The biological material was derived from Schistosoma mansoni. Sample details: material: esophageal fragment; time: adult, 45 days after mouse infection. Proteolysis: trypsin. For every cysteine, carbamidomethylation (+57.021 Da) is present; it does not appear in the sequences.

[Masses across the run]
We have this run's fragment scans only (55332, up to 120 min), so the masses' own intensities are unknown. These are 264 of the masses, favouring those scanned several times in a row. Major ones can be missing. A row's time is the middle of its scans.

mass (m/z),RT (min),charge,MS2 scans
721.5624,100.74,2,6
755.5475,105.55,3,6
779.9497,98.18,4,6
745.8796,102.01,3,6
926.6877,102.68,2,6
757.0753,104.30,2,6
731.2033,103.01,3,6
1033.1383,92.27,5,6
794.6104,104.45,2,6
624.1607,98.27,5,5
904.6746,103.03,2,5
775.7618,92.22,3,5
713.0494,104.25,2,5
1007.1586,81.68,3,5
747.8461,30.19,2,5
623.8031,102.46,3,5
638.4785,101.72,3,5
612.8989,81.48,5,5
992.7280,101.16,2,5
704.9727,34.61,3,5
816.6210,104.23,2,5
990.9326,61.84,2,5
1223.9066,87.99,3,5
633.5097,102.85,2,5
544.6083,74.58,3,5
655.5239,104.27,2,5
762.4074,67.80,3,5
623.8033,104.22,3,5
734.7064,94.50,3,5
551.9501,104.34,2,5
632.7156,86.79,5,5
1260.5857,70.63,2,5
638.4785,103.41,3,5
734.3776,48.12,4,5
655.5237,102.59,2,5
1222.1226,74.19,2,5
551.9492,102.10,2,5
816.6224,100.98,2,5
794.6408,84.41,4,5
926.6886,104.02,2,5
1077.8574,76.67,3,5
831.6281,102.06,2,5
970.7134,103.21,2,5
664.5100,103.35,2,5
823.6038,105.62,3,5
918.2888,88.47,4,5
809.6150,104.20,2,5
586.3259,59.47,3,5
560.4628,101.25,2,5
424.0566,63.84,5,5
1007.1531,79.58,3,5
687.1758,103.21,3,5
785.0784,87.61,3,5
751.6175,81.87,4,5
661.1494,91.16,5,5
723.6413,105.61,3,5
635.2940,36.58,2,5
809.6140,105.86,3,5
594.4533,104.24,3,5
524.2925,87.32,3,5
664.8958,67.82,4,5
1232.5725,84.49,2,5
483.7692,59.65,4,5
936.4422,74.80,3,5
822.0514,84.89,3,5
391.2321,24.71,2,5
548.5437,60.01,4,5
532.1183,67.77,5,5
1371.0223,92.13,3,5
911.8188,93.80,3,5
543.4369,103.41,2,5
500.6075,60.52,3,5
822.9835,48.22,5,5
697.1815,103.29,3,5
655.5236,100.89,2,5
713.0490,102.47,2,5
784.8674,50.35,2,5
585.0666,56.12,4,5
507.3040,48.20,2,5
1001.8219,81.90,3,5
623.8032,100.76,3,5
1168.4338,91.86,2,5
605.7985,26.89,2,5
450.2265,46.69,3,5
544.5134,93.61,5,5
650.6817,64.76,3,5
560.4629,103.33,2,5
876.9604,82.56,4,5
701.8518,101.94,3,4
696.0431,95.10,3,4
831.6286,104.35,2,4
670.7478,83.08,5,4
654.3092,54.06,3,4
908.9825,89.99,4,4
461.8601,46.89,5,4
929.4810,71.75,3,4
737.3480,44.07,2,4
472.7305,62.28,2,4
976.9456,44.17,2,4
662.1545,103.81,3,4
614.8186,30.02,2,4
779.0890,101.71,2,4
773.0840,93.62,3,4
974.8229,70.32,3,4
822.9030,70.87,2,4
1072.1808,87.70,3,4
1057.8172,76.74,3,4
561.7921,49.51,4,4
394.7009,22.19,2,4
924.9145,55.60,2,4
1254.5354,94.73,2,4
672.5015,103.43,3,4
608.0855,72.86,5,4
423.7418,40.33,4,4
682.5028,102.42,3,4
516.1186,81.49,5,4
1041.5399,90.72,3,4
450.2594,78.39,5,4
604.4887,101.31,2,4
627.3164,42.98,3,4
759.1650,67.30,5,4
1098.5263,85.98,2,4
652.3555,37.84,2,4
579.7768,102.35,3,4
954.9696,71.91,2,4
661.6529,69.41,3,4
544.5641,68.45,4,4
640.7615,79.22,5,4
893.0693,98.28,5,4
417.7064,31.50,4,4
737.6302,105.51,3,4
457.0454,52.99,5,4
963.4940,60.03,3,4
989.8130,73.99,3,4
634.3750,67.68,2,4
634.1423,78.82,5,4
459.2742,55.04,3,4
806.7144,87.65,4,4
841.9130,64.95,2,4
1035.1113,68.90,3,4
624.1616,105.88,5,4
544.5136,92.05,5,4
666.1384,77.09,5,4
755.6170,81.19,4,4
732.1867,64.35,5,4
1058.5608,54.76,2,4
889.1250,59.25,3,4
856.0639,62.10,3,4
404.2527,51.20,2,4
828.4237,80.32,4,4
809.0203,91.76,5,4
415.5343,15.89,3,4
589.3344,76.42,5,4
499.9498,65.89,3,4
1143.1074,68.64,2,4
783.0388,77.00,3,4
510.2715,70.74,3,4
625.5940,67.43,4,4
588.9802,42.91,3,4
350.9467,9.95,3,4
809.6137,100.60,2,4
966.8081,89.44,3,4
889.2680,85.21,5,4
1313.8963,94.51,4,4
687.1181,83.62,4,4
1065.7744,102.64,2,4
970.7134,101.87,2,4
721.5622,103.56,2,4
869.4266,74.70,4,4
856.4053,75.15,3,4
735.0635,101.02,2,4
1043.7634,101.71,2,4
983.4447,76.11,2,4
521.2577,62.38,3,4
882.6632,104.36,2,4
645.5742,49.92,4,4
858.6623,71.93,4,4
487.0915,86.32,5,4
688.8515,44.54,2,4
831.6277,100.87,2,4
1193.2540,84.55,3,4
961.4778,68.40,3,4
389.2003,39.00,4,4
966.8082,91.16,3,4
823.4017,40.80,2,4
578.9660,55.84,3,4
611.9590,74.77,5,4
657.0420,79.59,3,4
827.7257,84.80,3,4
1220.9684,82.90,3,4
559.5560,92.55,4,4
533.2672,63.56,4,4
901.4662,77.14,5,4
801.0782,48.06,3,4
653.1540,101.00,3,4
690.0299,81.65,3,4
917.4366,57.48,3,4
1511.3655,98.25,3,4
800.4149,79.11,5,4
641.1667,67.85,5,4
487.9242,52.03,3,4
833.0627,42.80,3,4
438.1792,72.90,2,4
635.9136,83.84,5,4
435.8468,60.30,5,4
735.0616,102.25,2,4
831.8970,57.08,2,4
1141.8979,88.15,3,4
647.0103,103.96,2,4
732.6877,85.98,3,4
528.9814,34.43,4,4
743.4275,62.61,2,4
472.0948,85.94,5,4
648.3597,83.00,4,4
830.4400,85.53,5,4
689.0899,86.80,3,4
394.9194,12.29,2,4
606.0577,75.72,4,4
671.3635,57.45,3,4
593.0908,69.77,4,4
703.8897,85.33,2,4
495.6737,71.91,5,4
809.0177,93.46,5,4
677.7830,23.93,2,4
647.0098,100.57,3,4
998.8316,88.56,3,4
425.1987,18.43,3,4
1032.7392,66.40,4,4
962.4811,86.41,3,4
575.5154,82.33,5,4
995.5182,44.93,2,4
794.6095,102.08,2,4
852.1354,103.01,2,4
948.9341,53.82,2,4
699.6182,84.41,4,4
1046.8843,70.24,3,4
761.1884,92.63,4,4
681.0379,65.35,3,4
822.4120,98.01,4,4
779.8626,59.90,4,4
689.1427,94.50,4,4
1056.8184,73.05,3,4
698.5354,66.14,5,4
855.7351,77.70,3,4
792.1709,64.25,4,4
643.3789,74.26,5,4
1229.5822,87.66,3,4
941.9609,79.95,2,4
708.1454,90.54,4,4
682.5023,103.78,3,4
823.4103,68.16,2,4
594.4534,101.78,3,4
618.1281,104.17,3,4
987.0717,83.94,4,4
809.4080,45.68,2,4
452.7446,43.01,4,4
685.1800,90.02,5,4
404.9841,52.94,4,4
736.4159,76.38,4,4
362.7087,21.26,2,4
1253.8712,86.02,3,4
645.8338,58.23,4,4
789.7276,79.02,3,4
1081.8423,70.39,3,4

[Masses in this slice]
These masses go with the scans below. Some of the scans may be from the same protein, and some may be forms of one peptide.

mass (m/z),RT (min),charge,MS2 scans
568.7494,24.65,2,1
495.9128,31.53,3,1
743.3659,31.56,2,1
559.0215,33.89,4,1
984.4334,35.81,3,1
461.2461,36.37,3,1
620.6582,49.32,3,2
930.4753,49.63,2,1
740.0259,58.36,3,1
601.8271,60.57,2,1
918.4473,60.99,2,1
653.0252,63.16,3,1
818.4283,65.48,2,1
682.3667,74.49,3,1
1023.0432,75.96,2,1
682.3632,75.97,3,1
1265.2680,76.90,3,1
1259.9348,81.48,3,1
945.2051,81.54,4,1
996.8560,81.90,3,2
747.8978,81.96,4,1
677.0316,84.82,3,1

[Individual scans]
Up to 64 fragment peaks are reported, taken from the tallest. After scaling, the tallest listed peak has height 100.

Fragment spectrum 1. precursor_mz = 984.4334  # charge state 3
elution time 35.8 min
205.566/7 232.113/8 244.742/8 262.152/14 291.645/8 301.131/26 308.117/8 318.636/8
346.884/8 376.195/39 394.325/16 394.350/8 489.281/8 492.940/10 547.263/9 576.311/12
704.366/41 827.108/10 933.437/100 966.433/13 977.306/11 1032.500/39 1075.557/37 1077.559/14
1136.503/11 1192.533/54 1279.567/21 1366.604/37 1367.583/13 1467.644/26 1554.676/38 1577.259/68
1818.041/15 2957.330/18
Peptide call: YHSSTDYTNQSLSTSSCVNDQSINSR 99%
Annotation: 262.152 (y2), 376.195 (y3), 489.281 (y4), 576.311 (y5), 704.366 (y6), 933.437 (y8), 1032.500 (y9), 1192.533 (y10), 1279.567 (y11), 1366.604 (y12), 1467.644 (y13), 1554.676 (y14), 301.131 (b2)

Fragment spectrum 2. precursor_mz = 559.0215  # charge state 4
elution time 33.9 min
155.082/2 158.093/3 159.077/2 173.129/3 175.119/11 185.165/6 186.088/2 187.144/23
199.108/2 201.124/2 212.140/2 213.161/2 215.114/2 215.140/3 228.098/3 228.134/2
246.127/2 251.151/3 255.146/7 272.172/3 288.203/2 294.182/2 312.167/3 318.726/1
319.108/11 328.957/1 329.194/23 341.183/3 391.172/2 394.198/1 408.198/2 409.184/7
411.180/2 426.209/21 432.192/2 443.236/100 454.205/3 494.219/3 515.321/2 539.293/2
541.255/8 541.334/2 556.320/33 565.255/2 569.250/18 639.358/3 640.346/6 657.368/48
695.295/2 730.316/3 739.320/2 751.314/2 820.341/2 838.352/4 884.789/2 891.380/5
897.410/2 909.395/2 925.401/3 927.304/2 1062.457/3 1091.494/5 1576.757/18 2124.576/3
Peptide call: SACIHPCVHAEGSAVTINGPR 99%
Annotation: 175.119 (y1), 272.172 (y2), 329.194 (y3), 443.236 (y4), 556.320 (y5), 657.368 (y6), 159.077 (b2), 319.108 (b3), 432.192 (b4), 569.250 (b5), 925.401 (b8), 1062.457 (b9), 739.320 (b14++), 158.093 (y1-NH3), 255.146 (y2-NH3), 312.167 (y3-NH3), 426.209 (y4-NH3), 539.293 (y5-NH3), 639.358 (y6-H2O), 640.346 (y6-NH3), 730.316 (b14-H2O++), 541.255 (a5), 897.410 (a8), 155.082 (int(GP)), 173.129 (int(VT-CO)), 187.144 (int(TI-CO)), 201.124 (int(VT)), 215.140 (int(TI)), 228.134 (int(IN)), 251.151 (int(IH)), 411.180 (int(CIH)), 494.219 (int(HPCV)), 565.255 (int(PCVHA))

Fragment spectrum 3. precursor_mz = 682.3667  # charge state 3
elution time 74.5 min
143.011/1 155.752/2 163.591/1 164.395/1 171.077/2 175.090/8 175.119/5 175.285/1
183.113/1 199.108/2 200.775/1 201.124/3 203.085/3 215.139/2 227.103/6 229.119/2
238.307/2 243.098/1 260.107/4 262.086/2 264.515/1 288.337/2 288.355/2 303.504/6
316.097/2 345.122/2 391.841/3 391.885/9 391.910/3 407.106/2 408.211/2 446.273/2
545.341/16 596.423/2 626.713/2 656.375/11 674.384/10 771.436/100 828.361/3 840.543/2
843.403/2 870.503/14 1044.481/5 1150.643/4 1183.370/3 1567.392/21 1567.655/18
Peptide call: AMGLDIVNM(ox)TLVPEVSLAR 90%
Annotation: 175.119 (y1), 446.273 (y4), 545.341 (y5), 674.384 (y6), 771.436 (y7), 870.503 (y8), 203.085 (b2), 260.107 (b3), 656.375 (y6-H2O), 1044.481 (b10-H2O), 175.090 (a2), 183.113 (int(SL-H2O)), 199.108 (int(PE-CO)), 201.124 (int(SL)), 215.139 (int(TL)), 227.103 (int(PE)), 229.119 (int(LD)), 262.086 (int(NM(ox)))

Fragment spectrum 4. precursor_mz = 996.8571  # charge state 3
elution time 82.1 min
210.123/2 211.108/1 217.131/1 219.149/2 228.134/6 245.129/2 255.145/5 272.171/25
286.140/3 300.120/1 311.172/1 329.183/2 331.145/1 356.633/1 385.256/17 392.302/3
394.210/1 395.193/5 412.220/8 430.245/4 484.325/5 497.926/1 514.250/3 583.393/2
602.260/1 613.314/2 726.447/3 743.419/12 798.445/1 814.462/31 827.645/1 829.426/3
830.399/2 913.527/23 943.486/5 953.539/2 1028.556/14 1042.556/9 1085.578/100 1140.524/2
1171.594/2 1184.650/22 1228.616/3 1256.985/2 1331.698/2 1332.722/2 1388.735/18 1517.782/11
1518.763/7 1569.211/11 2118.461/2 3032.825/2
Peptide call: QVTTPFGKPSDTLVEGFVGDVACVVLPR 99%
Annotation: 272.171 (y2), 385.256 (y3), 484.325 (y4), 583.393 (y5), 743.419 (y6), 814.462 (y7), 913.527 (y8), 1028.556 (y9), 1085.578 (y10), 1184.650 (y11), 1388.735 (y13), 1517.782 (y14), 228.134 (b2), 329.183 (b3), 829.426 (b16++), 255.145 (y2-NH3), 210.123 (b2-H2O), 211.108 (b2-NH3), 311.172 (b3-H2O), 412.220 (b4-H2O), 943.486 (b18-H2O++), 217.131 (int(PF-CO)), 245.129 (int(PF)), 286.140 (int(VEG)), 300.120 (int(PSD)), 331.145 (int(VAC)), 430.245 (int(PFGK)), 514.250 (int(PSDTL))

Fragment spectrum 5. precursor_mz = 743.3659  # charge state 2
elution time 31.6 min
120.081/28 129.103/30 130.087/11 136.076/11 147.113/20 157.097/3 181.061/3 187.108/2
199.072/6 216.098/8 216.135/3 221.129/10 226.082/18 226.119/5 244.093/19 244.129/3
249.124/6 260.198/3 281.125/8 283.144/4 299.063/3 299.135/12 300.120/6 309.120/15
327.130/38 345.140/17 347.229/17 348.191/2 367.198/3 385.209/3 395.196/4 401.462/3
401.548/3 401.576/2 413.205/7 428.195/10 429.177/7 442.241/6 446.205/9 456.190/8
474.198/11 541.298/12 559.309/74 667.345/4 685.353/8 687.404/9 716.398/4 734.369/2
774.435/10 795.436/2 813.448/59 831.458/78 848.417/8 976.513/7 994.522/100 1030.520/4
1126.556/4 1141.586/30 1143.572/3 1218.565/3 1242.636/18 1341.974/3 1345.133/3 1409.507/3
Peptide call: ENTFYGSKPDSLK 99%
Annotation: 147.113 (y1), 260.198 (y2), 347.229 (y3), 559.309 (y5), 687.404 (y6), 774.435 (y7), 831.458 (y8), 994.522 (y9), 1141.586 (y10), 1242.636 (y11), 244.093 (b2), 345.140 (b3), 129.103 (y1-H2O), 130.087 (y1-NH3), 541.298 (y5-H2O), 813.448 (y8-H2O), 976.513 (y9-H2O), 226.082 (b2-H2O), 327.130 (b3-H2O), 474.198 (b4-H2O), 216.098 (a2), 216.135 (int(SK)), 221.129 (int(TF-CO)), 249.124 (int(TF)), 300.120 (int(PDS)), 413.205 (int(PDSL)), 120.081 (imm. F), 136.076 (imm. Y)

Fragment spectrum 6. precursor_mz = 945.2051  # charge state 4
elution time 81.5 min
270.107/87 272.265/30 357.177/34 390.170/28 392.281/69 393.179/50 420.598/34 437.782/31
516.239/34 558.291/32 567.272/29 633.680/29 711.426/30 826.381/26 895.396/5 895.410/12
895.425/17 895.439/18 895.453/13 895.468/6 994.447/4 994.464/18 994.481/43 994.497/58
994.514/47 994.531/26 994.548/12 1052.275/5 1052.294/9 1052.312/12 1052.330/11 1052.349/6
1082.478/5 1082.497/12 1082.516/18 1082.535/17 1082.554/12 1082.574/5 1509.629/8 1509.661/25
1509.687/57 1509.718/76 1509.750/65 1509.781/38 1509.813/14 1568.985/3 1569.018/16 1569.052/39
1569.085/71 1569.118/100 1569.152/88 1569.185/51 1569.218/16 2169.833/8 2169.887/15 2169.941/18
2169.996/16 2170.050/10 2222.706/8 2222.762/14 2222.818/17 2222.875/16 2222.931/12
Peptide call: DLGCTHILATNACGSLQEDLVPGDFVVLNQFMDK 60% or other 40%
Annotation: 393.179 (y3), 895.439 (y7), 994.497 (y8), 1509.750 (y13), 1082.535 (b10), 2169.996 (b20)

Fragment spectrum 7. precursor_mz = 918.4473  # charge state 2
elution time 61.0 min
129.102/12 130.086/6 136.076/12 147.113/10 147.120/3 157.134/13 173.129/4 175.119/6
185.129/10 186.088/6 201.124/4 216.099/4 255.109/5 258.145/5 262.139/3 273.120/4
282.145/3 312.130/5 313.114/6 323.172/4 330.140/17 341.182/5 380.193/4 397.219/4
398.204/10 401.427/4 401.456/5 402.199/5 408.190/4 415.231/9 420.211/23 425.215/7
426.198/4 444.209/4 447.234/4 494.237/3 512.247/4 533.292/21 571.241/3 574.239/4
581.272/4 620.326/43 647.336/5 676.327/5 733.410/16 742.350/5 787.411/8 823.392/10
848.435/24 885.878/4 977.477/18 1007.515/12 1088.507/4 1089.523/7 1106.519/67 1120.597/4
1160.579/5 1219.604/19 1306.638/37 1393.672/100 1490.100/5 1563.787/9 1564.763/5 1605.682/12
Peptide call: GSQGLSSIEEDLSLGTDK 99%
Annotation: 147.113 (y1), 262.139 (y2), 420.211 (y4), 533.292 (y5), 620.326 (y6), 733.410 (y7), 848.435 (y8), 977.477 (y9), 1106.519 (y10), 1219.604 (y11), 1306.638 (y12), 1393.672 (y13), 1563.787 (y15), 273.120 (b3), 330.140 (b4), 129.102 (y1-H2O), 130.086 (y1-NH3), 402.199 (y4-H2O), 1088.507 (y10-H2O), 255.109 (b3-H2O), 312.130 (b4-H2O), 313.114 (b4-NH3), 425.215 (b5-H2O), 426.198 (b5-NH3), 512.247 (b6-H2O), 173.129 (int(LS-CO)), 186.088 (int(QG)), 201.124 (int(LS)), 216.099 (int(SQ)), 258.145 (int(GLS))

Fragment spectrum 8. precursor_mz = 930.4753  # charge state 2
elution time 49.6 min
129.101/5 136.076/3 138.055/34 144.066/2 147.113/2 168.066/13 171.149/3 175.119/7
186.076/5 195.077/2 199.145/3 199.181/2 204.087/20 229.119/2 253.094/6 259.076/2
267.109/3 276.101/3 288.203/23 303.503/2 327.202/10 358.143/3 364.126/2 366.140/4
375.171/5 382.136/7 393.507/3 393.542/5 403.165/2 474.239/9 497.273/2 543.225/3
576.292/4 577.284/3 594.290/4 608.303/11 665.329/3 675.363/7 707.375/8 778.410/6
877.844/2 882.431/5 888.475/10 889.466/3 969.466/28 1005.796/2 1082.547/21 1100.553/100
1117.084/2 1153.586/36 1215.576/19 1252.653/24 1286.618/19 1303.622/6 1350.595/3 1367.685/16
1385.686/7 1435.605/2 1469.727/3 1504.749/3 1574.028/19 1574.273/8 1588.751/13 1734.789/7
Peptide call: IIEHDVALSSGFTSDLR 99%
Annotation: 175.119 (y1), 288.203 (y2), 882.431 (y8), 969.466 (y9), 1082.547 (y10), 1153.586 (y11), 1252.653 (y12), 1367.685 (y13), 1504.749 (y14), 608.303 (b5), 707.375 (b6), 778.410 (b7), 199.181 (a2), 364.126 (int(EHD-H2O)), 382.136 (int(EHD))

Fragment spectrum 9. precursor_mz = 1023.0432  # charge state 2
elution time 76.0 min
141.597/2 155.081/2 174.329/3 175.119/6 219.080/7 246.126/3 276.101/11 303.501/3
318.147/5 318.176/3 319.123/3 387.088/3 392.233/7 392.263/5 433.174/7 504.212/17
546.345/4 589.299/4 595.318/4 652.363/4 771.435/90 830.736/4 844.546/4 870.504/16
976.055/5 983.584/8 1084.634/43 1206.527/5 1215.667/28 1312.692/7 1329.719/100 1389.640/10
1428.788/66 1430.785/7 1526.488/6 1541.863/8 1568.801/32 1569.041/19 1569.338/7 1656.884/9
Same neutral mass as scan 3, in a different charge state. A modification may sit on another residue here, which would move the fragments between the two sites. The peaks in common include scan 3's y1, y7 and y8.
Peptide call: AM(ox)GLDIVNMTLVPEVSLAR 99%
Annotation: 175.119 (y1), 771.435 (y7), 870.504 (y8), 983.584 (y9), 1084.634 (y10), 1215.667 (y11), 1329.719 (y12), 1428.788 (y13), 1541.863 (y14), 1656.884 (y15), 219.080 (b2), 276.101 (b3), 504.212 (b5), 1312.692 (y12-NH3), 155.081 (b2-CH4SO), 652.363 (b7-CH4SO), 318.147 (int(M(ox)GL)), 433.174 (int(M(ox)GLD))

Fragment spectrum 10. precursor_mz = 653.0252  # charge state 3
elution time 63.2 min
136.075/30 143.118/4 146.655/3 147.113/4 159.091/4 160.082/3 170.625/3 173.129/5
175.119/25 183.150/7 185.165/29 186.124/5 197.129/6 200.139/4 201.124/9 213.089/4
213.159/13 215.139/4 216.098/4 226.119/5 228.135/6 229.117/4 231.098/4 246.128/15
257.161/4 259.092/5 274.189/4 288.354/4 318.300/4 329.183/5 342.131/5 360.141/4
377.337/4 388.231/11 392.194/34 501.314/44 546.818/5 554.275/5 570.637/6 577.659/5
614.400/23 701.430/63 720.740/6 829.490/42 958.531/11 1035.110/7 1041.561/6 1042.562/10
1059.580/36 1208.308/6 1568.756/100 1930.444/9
Peptide call: IVEETINVTEQSLLNVR 99%
Annotation: 175.119 (y1), 274.189 (y2), 388.231 (y3), 501.314 (y4), 614.400 (y5), 701.430 (y6), 829.490 (y7), 958.531 (y8), 1059.580 (y9), 213.159 (b2), 257.161 (y2-NH3), 1041.561 (y9-H2O), 1042.562 (y9-NH3), 185.165 (a2), 173.129 (int(VT-CO)), 197.129 (int(TI-H2O)), 200.139 (int(IN-CO)), 201.124 (int(VT)), 213.089 (int(ET-H2O)), 215.139 (int(TI)), 216.098 (int(QS)), 228.135 (int(IN)), 229.117 (int(VE)), 231.098 (int(ET)), 259.092 (int(EE)), 329.183 (int(TIN)), 342.131 (int(EET-H2O)), 360.141 (int(EET))

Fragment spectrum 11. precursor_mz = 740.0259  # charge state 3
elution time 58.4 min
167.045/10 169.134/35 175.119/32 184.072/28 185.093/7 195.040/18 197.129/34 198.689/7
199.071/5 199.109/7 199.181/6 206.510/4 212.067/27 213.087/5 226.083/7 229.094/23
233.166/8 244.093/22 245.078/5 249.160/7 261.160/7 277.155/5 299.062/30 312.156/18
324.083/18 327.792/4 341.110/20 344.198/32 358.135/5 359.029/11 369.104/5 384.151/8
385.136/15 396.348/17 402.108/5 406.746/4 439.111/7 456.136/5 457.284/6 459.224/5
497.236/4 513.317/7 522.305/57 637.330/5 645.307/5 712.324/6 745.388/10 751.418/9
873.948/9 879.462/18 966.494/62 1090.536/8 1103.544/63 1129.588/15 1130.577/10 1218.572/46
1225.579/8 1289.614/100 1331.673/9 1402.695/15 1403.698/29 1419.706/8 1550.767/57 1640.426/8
Peptide call: NNEDPVFIADHSELDYALR 90%
Annotation: 175.119 (y1), 522.305 (y4), 637.330 (y5), 879.462 (y7), 966.494 (y8), 1103.544 (y9), 1218.572 (y10), 1289.614 (y11), 645.307 (y11++), 1402.695 (y12), 229.094 (b2), 358.135 (b3), 212.067 (b2-NH3), 341.110 (b3-NH3), 456.136 (b4-NH3), 169.134 (int(PV-CO)), 185.093 (int(DP-CO)), 197.129 (int(PV)), 213.087 (int(DP)), 226.083 (int(NE-H2O)), 233.166 (int(FI-CO)), 244.093 (int(NE)), 245.078 (int(ED)), 261.160 (int(FI)), 312.156 (int(DPV)), 344.198 (int(PVF)), 457.284 (int(PVFI)), 459.224 (int(DPVF))

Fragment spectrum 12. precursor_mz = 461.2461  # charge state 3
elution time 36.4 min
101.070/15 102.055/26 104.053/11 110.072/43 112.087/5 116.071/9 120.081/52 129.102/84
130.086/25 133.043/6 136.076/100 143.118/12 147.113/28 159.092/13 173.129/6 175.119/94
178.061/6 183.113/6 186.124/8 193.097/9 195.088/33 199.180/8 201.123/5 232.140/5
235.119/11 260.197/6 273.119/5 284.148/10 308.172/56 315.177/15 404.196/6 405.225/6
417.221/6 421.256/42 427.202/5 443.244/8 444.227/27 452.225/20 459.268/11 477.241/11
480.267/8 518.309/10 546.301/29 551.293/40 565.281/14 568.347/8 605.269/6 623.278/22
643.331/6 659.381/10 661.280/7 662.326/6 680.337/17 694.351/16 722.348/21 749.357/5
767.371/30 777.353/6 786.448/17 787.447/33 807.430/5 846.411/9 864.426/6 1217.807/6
Peptide call: GHLIPPSEVNYR 99%
Annotation: 175.119 (y1), 452.225 (y3), 551.293 (y4), 680.337 (y5), 767.371 (y6), 864.426 (y7), 195.088 (b2), 308.172 (b3), 421.256 (b4), 518.309 (b5), 662.326 (y5-H2O), 749.357 (y6-H2O), 846.411 (y7-H2O), 102.055 (imm. E), 110.072 (imm. H), 112.087 (imm. R-NH3), 136.076 (imm. Y)

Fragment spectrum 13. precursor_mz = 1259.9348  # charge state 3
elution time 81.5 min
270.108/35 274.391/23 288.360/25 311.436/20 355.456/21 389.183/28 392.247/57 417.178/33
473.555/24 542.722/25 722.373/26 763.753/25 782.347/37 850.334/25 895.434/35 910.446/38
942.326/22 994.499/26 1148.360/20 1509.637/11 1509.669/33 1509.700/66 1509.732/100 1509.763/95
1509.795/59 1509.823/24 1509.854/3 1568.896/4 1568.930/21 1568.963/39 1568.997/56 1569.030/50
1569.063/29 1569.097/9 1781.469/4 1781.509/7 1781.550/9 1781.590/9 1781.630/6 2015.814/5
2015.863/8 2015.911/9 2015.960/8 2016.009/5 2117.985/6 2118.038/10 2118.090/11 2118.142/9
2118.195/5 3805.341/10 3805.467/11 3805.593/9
Peptide call: DLGCTHILATNACGSLQEDLVPGDFVVLNQFMDK 60% or other 40%
Annotation: 782.347 (y6), 895.434 (y7), 994.499 (y8), 1509.732 (y13), 910.446 (b8)

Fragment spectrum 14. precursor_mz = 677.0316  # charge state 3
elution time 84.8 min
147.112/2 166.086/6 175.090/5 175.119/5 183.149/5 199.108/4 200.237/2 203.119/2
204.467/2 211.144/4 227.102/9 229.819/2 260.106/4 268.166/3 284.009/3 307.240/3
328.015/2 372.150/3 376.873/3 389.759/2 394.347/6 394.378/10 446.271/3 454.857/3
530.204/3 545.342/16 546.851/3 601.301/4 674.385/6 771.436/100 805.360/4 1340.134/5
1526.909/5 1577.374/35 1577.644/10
Compared with scan 9, the neutral mass is about 16.00 Da lighter. The peaks in common include scan 9's y1 and y7. Moved by the same mass: that scan's b3 to 260.106.
Peptide call: AMGLDIVNMTLVPEVSLAR 90%
Annotation: 175.119 (y1), 446.271 (y4), 545.342 (y5), 674.385 (y6), 771.436 (y7), 260.106 (b3), 601.301 (b6), 175.090 (a2), 199.108 (int(PE-CO)), 227.102 (int(PE))

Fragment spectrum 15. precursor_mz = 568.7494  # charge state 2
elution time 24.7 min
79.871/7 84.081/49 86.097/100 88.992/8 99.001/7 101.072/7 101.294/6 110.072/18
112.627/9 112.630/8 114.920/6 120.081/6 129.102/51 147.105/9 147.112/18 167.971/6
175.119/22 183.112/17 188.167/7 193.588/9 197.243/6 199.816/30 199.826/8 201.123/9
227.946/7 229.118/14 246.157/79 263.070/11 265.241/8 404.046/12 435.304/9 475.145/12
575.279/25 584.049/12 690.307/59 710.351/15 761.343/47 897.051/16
Peptide call: LDM(ox)ADDVDAR 99%
Annotation: 175.119 (y1), 246.157 (y2), 575.279 (y5), 690.307 (y6), 761.343 (y7), 229.118 (b2), 201.123 (a2), 263.070 (int(DM(ox))), 86.097 (imm. L/I)

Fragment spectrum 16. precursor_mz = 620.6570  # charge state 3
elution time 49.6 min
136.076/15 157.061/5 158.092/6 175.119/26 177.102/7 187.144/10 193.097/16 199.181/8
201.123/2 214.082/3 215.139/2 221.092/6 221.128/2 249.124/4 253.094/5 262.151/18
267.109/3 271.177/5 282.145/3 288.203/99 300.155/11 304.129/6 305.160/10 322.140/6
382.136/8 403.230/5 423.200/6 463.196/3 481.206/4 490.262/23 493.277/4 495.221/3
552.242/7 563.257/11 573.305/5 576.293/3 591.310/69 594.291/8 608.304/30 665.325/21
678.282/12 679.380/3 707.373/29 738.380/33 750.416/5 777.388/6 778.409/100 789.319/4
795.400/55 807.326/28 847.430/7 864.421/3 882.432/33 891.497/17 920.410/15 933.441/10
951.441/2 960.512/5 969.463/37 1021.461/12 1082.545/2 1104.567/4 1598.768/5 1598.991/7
Same neutral mass as scan 8, at another charge and at about the same time. Recurring here: that scan's b5, b6, b7, y1, y2, y8, y9 and y10.
Peptide call: IIEHDVALSSGFTSDLR 99%
Annotation: 175.119 (y1), 288.203 (y2), 403.230 (y3), 490.262 (y4), 591.310 (y5), 738.380 (y6), 795.400 (y7), 882.432 (y8), 969.463 (y9), 1082.545 (y10), 493.277 (b4), 608.304 (b5), 707.373 (b6), 778.409 (b7), 891.497 (b8), 158.092 (y1-NH3), 271.177 (y2-NH3), 573.305 (y5-H2O), 777.388 (y7-H2O), 864.421 (y8-H2O), 960.512 (b9-H2O), 1104.567 (b11-H2O), 199.181 (a2), 679.380 (a6), 750.416 (a7), 201.123 (int(LS)), 221.128 (int(FT-CO)), 249.124 (int(FT)), 253.094 (int(HD)), 267.109 (int(EH)), 382.136 (int(EHD)), 423.200 (int(HDVA)), 481.206 (int(EHDV)), 495.221 (int(IEHD))

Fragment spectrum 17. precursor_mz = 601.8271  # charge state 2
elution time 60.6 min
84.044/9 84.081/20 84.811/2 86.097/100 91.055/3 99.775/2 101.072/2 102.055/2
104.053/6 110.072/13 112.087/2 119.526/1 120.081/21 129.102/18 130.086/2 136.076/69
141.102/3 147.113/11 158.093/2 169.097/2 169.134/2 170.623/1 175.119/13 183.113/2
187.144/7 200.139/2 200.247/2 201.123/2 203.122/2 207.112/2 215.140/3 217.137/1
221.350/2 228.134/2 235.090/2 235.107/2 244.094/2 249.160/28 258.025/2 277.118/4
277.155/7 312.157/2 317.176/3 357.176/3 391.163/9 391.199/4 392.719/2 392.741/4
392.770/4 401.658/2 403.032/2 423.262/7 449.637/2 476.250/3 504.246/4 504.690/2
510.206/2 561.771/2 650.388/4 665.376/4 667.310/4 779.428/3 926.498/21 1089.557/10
Peptide call: IYFENLYLK 99%
Annotation: 147.113 (y1), 423.262 (y3), 650.388 (y5), 779.428 (y6), 926.498 (y7), 1089.557 (y8), 277.155 (b2), 667.310 (b5), 129.102 (y1-H2O), 130.086 (y1-NH3), 249.160 (a2), 200.139 (int(NL-CO)), 228.134 (int(NL)), 244.094 (int(EN)), 277.118 (int(FE)), 357.176 (int(ENL)), 391.163 (int(FEN)), 391.199 (int(NLY)), 504.246 (int(FENL)), 84.044 (imm. E-H2O), 84.081 (imm. K-NH3), 86.097 (imm. L/I), 102.055 (imm. E), 120.081 (imm. F), 136.076 (imm. Y)

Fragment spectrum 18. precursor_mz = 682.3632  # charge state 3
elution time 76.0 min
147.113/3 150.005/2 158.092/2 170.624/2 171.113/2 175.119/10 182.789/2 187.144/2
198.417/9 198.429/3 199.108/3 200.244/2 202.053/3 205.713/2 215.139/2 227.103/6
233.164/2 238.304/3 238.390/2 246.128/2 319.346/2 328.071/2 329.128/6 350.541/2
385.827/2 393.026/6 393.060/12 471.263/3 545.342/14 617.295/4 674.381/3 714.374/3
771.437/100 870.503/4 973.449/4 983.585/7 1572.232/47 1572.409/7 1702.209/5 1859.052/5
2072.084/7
The same neutral mass as scan 9, in a different charge state and at about the same time. Shared peaks include scan 9's y1, y7, y8 and y9.
Peptide call: AM(ox)GLDIVNMTLVPEVSLAR 90%
Annotation: 175.119 (y1), 545.342 (y5), 674.381 (y6), 771.437 (y7), 870.503 (y8), 983.585 (y9), 617.295 (b6), 158.092 (y1-NH3), 171.113 (int(GL)), 187.144 (int(TL-CO)), 199.108 (int(PE-CO)), 215.139 (int(TL)), 227.103 (int(PE))

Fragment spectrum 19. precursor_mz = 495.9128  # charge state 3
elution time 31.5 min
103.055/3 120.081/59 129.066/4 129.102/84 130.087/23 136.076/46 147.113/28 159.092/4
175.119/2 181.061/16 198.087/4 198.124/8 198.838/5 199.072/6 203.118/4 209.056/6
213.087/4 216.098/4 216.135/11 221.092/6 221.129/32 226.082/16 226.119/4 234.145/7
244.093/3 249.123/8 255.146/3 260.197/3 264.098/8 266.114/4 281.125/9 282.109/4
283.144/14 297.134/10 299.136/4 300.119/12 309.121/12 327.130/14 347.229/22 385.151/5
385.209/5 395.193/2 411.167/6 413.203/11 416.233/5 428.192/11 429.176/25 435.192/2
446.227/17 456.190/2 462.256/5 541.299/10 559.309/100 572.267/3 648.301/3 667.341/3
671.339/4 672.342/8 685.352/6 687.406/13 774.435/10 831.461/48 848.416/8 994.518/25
The same neutral mass as scan 5, at another charge and at about the same time. The peaks in common include scan 5's y1, y2, y3, y5, y6, y7, y8 and y9.
Peptide call: ENTFYGSKPDSLK 99%
Annotation: 147.113 (y1), 260.197 (y2), 347.229 (y3), 462.256 (y4), 559.309 (y5), 687.406 (y6), 774.435 (y7), 831.461 (y8), 416.233 (y8++), 994.518 (y9), 244.093 (b2), 129.102 (y1-H2O), 130.087 (y1-NH3), 541.299 (y5-H2O), 226.082 (b2-H2O), 327.130 (b3-H2O), 216.098 (a2), 198.124 (int(SK-H2O)), 213.087 (int(PD)), 216.135 (int(SK)), 221.092 (int(YG)), 221.129 (int(TF-CO)), 249.123 (int(TF)), 282.109 (int(PDS-H2O)), 300.119 (int(PDS)), 413.203 (int(PDSL)), 120.081 (imm. F), 136.076 (imm. Y)

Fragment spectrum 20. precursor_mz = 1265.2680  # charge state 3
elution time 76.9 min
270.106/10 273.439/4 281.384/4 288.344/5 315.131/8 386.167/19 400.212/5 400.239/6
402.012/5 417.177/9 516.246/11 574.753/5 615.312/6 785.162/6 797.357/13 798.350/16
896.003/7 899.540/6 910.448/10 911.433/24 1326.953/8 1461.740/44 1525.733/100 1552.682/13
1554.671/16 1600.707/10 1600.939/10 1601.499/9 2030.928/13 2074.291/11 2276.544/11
Peptide call: DLGCTHILATNACGSLQEDLVPGDFVVLNQFM(ox)DK 60% or other 40%
Annotation: 798.350 (y6), 911.433 (y7), 1525.733 (y13), 797.357 (b7), 910.448 (b8), 1461.740 (y13-CH4SO), 1554.671 (b15-NH3), 417.177 (int(PGDF)), 516.246 (int(PGDFV)), 615.312 (int(PGDFVV))

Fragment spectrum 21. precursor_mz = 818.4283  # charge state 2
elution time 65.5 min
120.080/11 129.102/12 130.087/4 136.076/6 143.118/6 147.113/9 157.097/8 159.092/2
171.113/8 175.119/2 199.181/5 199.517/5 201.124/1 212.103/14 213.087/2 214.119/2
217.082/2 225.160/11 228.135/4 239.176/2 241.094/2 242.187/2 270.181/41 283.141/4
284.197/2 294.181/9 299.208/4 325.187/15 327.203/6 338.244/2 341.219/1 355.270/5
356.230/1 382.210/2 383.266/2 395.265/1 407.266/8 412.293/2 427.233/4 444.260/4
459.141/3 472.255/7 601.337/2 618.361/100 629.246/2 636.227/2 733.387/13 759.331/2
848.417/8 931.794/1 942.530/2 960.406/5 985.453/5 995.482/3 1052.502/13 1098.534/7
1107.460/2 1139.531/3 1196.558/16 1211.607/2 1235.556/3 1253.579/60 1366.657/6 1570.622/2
Peptide call: VGIIGGSGFDDPNLFK 90%
Annotation: 147.113 (y1), 294.181 (y2), 407.266 (y3), 618.361 (y5), 733.387 (y6), 848.417 (y7), 995.482 (y8), 1052.502 (y9), 1139.531 (y10), 1196.558 (y11), 1253.579 (y12), 1366.657 (y13), 157.097 (b2), 270.181 (b3), 383.266 (b4), 130.087 (y1-NH3), 601.337 (y5-NH3), 129.102 (a2), 242.187 (a3), 355.270 (a4), 143.118 (int(GI-CO)), 171.113 (int(GI)), 212.103 (int(PN)), 213.087 (int(DP)), 228.135 (int(NL)), 284.197 (int(GII)), 325.187 (int(PNL)), 341.219 (int(GIIG)), 472.255 (int(PNLF)), 120.080 (imm. F)

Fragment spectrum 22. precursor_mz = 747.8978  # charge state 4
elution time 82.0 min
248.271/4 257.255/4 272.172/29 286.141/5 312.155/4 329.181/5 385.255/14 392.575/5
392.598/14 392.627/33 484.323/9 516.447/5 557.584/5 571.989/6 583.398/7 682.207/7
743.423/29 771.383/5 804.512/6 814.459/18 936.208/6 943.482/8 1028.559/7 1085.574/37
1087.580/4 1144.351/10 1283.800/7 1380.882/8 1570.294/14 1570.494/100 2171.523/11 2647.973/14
Same neutral mass as scan 4, in a different charge state and at about the same time. The peaks in common include scan 4's y2, y3, y4, y5, y6, y7, y9 and y10.
Peptide call: QVTTPFGKPSDTLVEGFVGDVACVVLPR 90%
Annotation: 272.172 (y2), 385.255 (y3), 484.323 (y4), 583.398 (y5), 743.423 (y6), 814.459 (y7), 1028.559 (y9), 1085.574 (y10), 329.181 (b3), 312.155 (b3-NH3), 943.482 (b18-H2O++), 286.141 (int(VEG))

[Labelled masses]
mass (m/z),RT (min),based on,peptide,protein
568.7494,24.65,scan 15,LDM(ox)ADDVDAR,Tyrosinase_Cu-bd domain-containing protein (A0A5K4F665)
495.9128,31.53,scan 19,ENTFYGSKPDSLK,S-methyl-5'-thioadenosine phosphorylase (I0B503)
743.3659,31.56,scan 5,ENTFYGSKPDSLK,S-methyl-5'-thioadenosine phosphorylase (I0B503)
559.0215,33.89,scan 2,SACIHPCVHAEGSAVTINGPR,S-methyl-5'-thioadenosine phosphorylase (I0B503)
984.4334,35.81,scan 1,YHSSTDYTNQSLSTSSCVNDQSINSR,Tyrosinase_Cu-bd domain-containing protein (A0A5K4F665)
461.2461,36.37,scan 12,GHLIPPSEVNYR,S-methyl-5'-thioadenosine phosphorylase (I0B503)
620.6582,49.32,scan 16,IIEHDVALSSGFTSDLR,Tyrosinase_Cu-bd domain-containing protein (A0A5K4F665)
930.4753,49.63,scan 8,IIEHDVALSSGFTSDLR,Tyrosinase_Cu-bd domain-containing protein (A0A5K4F665)
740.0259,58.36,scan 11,NNEDPVFIADHSELDYALR,Tyrosinase_Cu-bd domain-containing protein (A0A5K4F665)
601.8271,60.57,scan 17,IYFENLYLK,Tyrosinase_Cu-bd domain-containing protein (A0A5K4F665)
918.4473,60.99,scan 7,GSQGLSSIEEDLSLGTDK,Tyrosinase_Cu-bd domain-containing protein (A0A5K4F665)
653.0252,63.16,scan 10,IVEETINVTEQSLLNVR,Tyrosinase_Cu-bd domain-containing protein (A0A5K4F665)
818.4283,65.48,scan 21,VGIIGGSGFDDPNLFK,S-methyl-5'-thioadenosine phosphorylase (I0B503)
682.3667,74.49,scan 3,AMGLDIVNM(ox)TLVPEVSLAR,S-methyl-5'-thioadenosine phosphorylase (I0B503)
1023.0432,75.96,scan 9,AM(ox)GLDIVNMTLVPEVSLAR,S-methyl-5'-thioadenosine phosphorylase (I0B503)
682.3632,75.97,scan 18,AM(ox)GLDIVNMTLVPEVSLAR,S-methyl-5'-thioadenosine phosphorylase (I0B503)
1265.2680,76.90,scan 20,DLGCTHILATNACGSLQEDLVPGDFVVLNQFM(ox)DK (uncertain),"S-methyl-5'-thioadenosine phosphorylase (I0B503), if the peptide is right"
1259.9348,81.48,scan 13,DLGCTHILATNACGSLQEDLVPGDFVVLNQFMDK (uncertain),"S-methyl-5'-thioadenosine phosphorylase (I0B503), if the peptide is right"
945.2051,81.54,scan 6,DLGCTHILATNACGSLQEDLVPGDFVVLNQFMDK (uncertain),"S-methyl-5'-thioadenosine phosphorylase (I0B503), if the peptide is right"
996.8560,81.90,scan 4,QVTTPFGKPSDTLVEGFVGDVACVVLPR,S-methyl-5'-thioadenosine phosphorylase (I0B503)
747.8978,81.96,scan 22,QVTTPFGKPSDTLVEGFVGDVACVVLPR,S-methyl-5'-thioadenosine phosphorylase (I0B503)
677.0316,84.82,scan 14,AMGLDIVNMTLVPEVSLAR,S-methyl-5'-thioadenosine phosphorylase (I0B503)

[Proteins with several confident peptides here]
- Scans 1, 7, 8, 10, 11, 15, 16 and 17: 7 peptides of Tyrosinase_Cu-bd domain-containing protein (A0A5K4F665). These scans cover residues 2495-2504, 2522-2538, 5593-5601, 6254-6270, 6562-6580, 6920-6937 and 7075-7100 of its 7283 residues.
- Scans 2, 3, 4, 5, 9, 12, 14, 18, 19, 21 and 22: 6 peptides of S-methyl-5'-thioadenosine phosphorylase (I0B503). These scans cover residues 6-21, 27-54, 58-69, 115-127, 166-186 and 198-216 of its 299 residues. Scans 6, 13 and 20 may belong here too.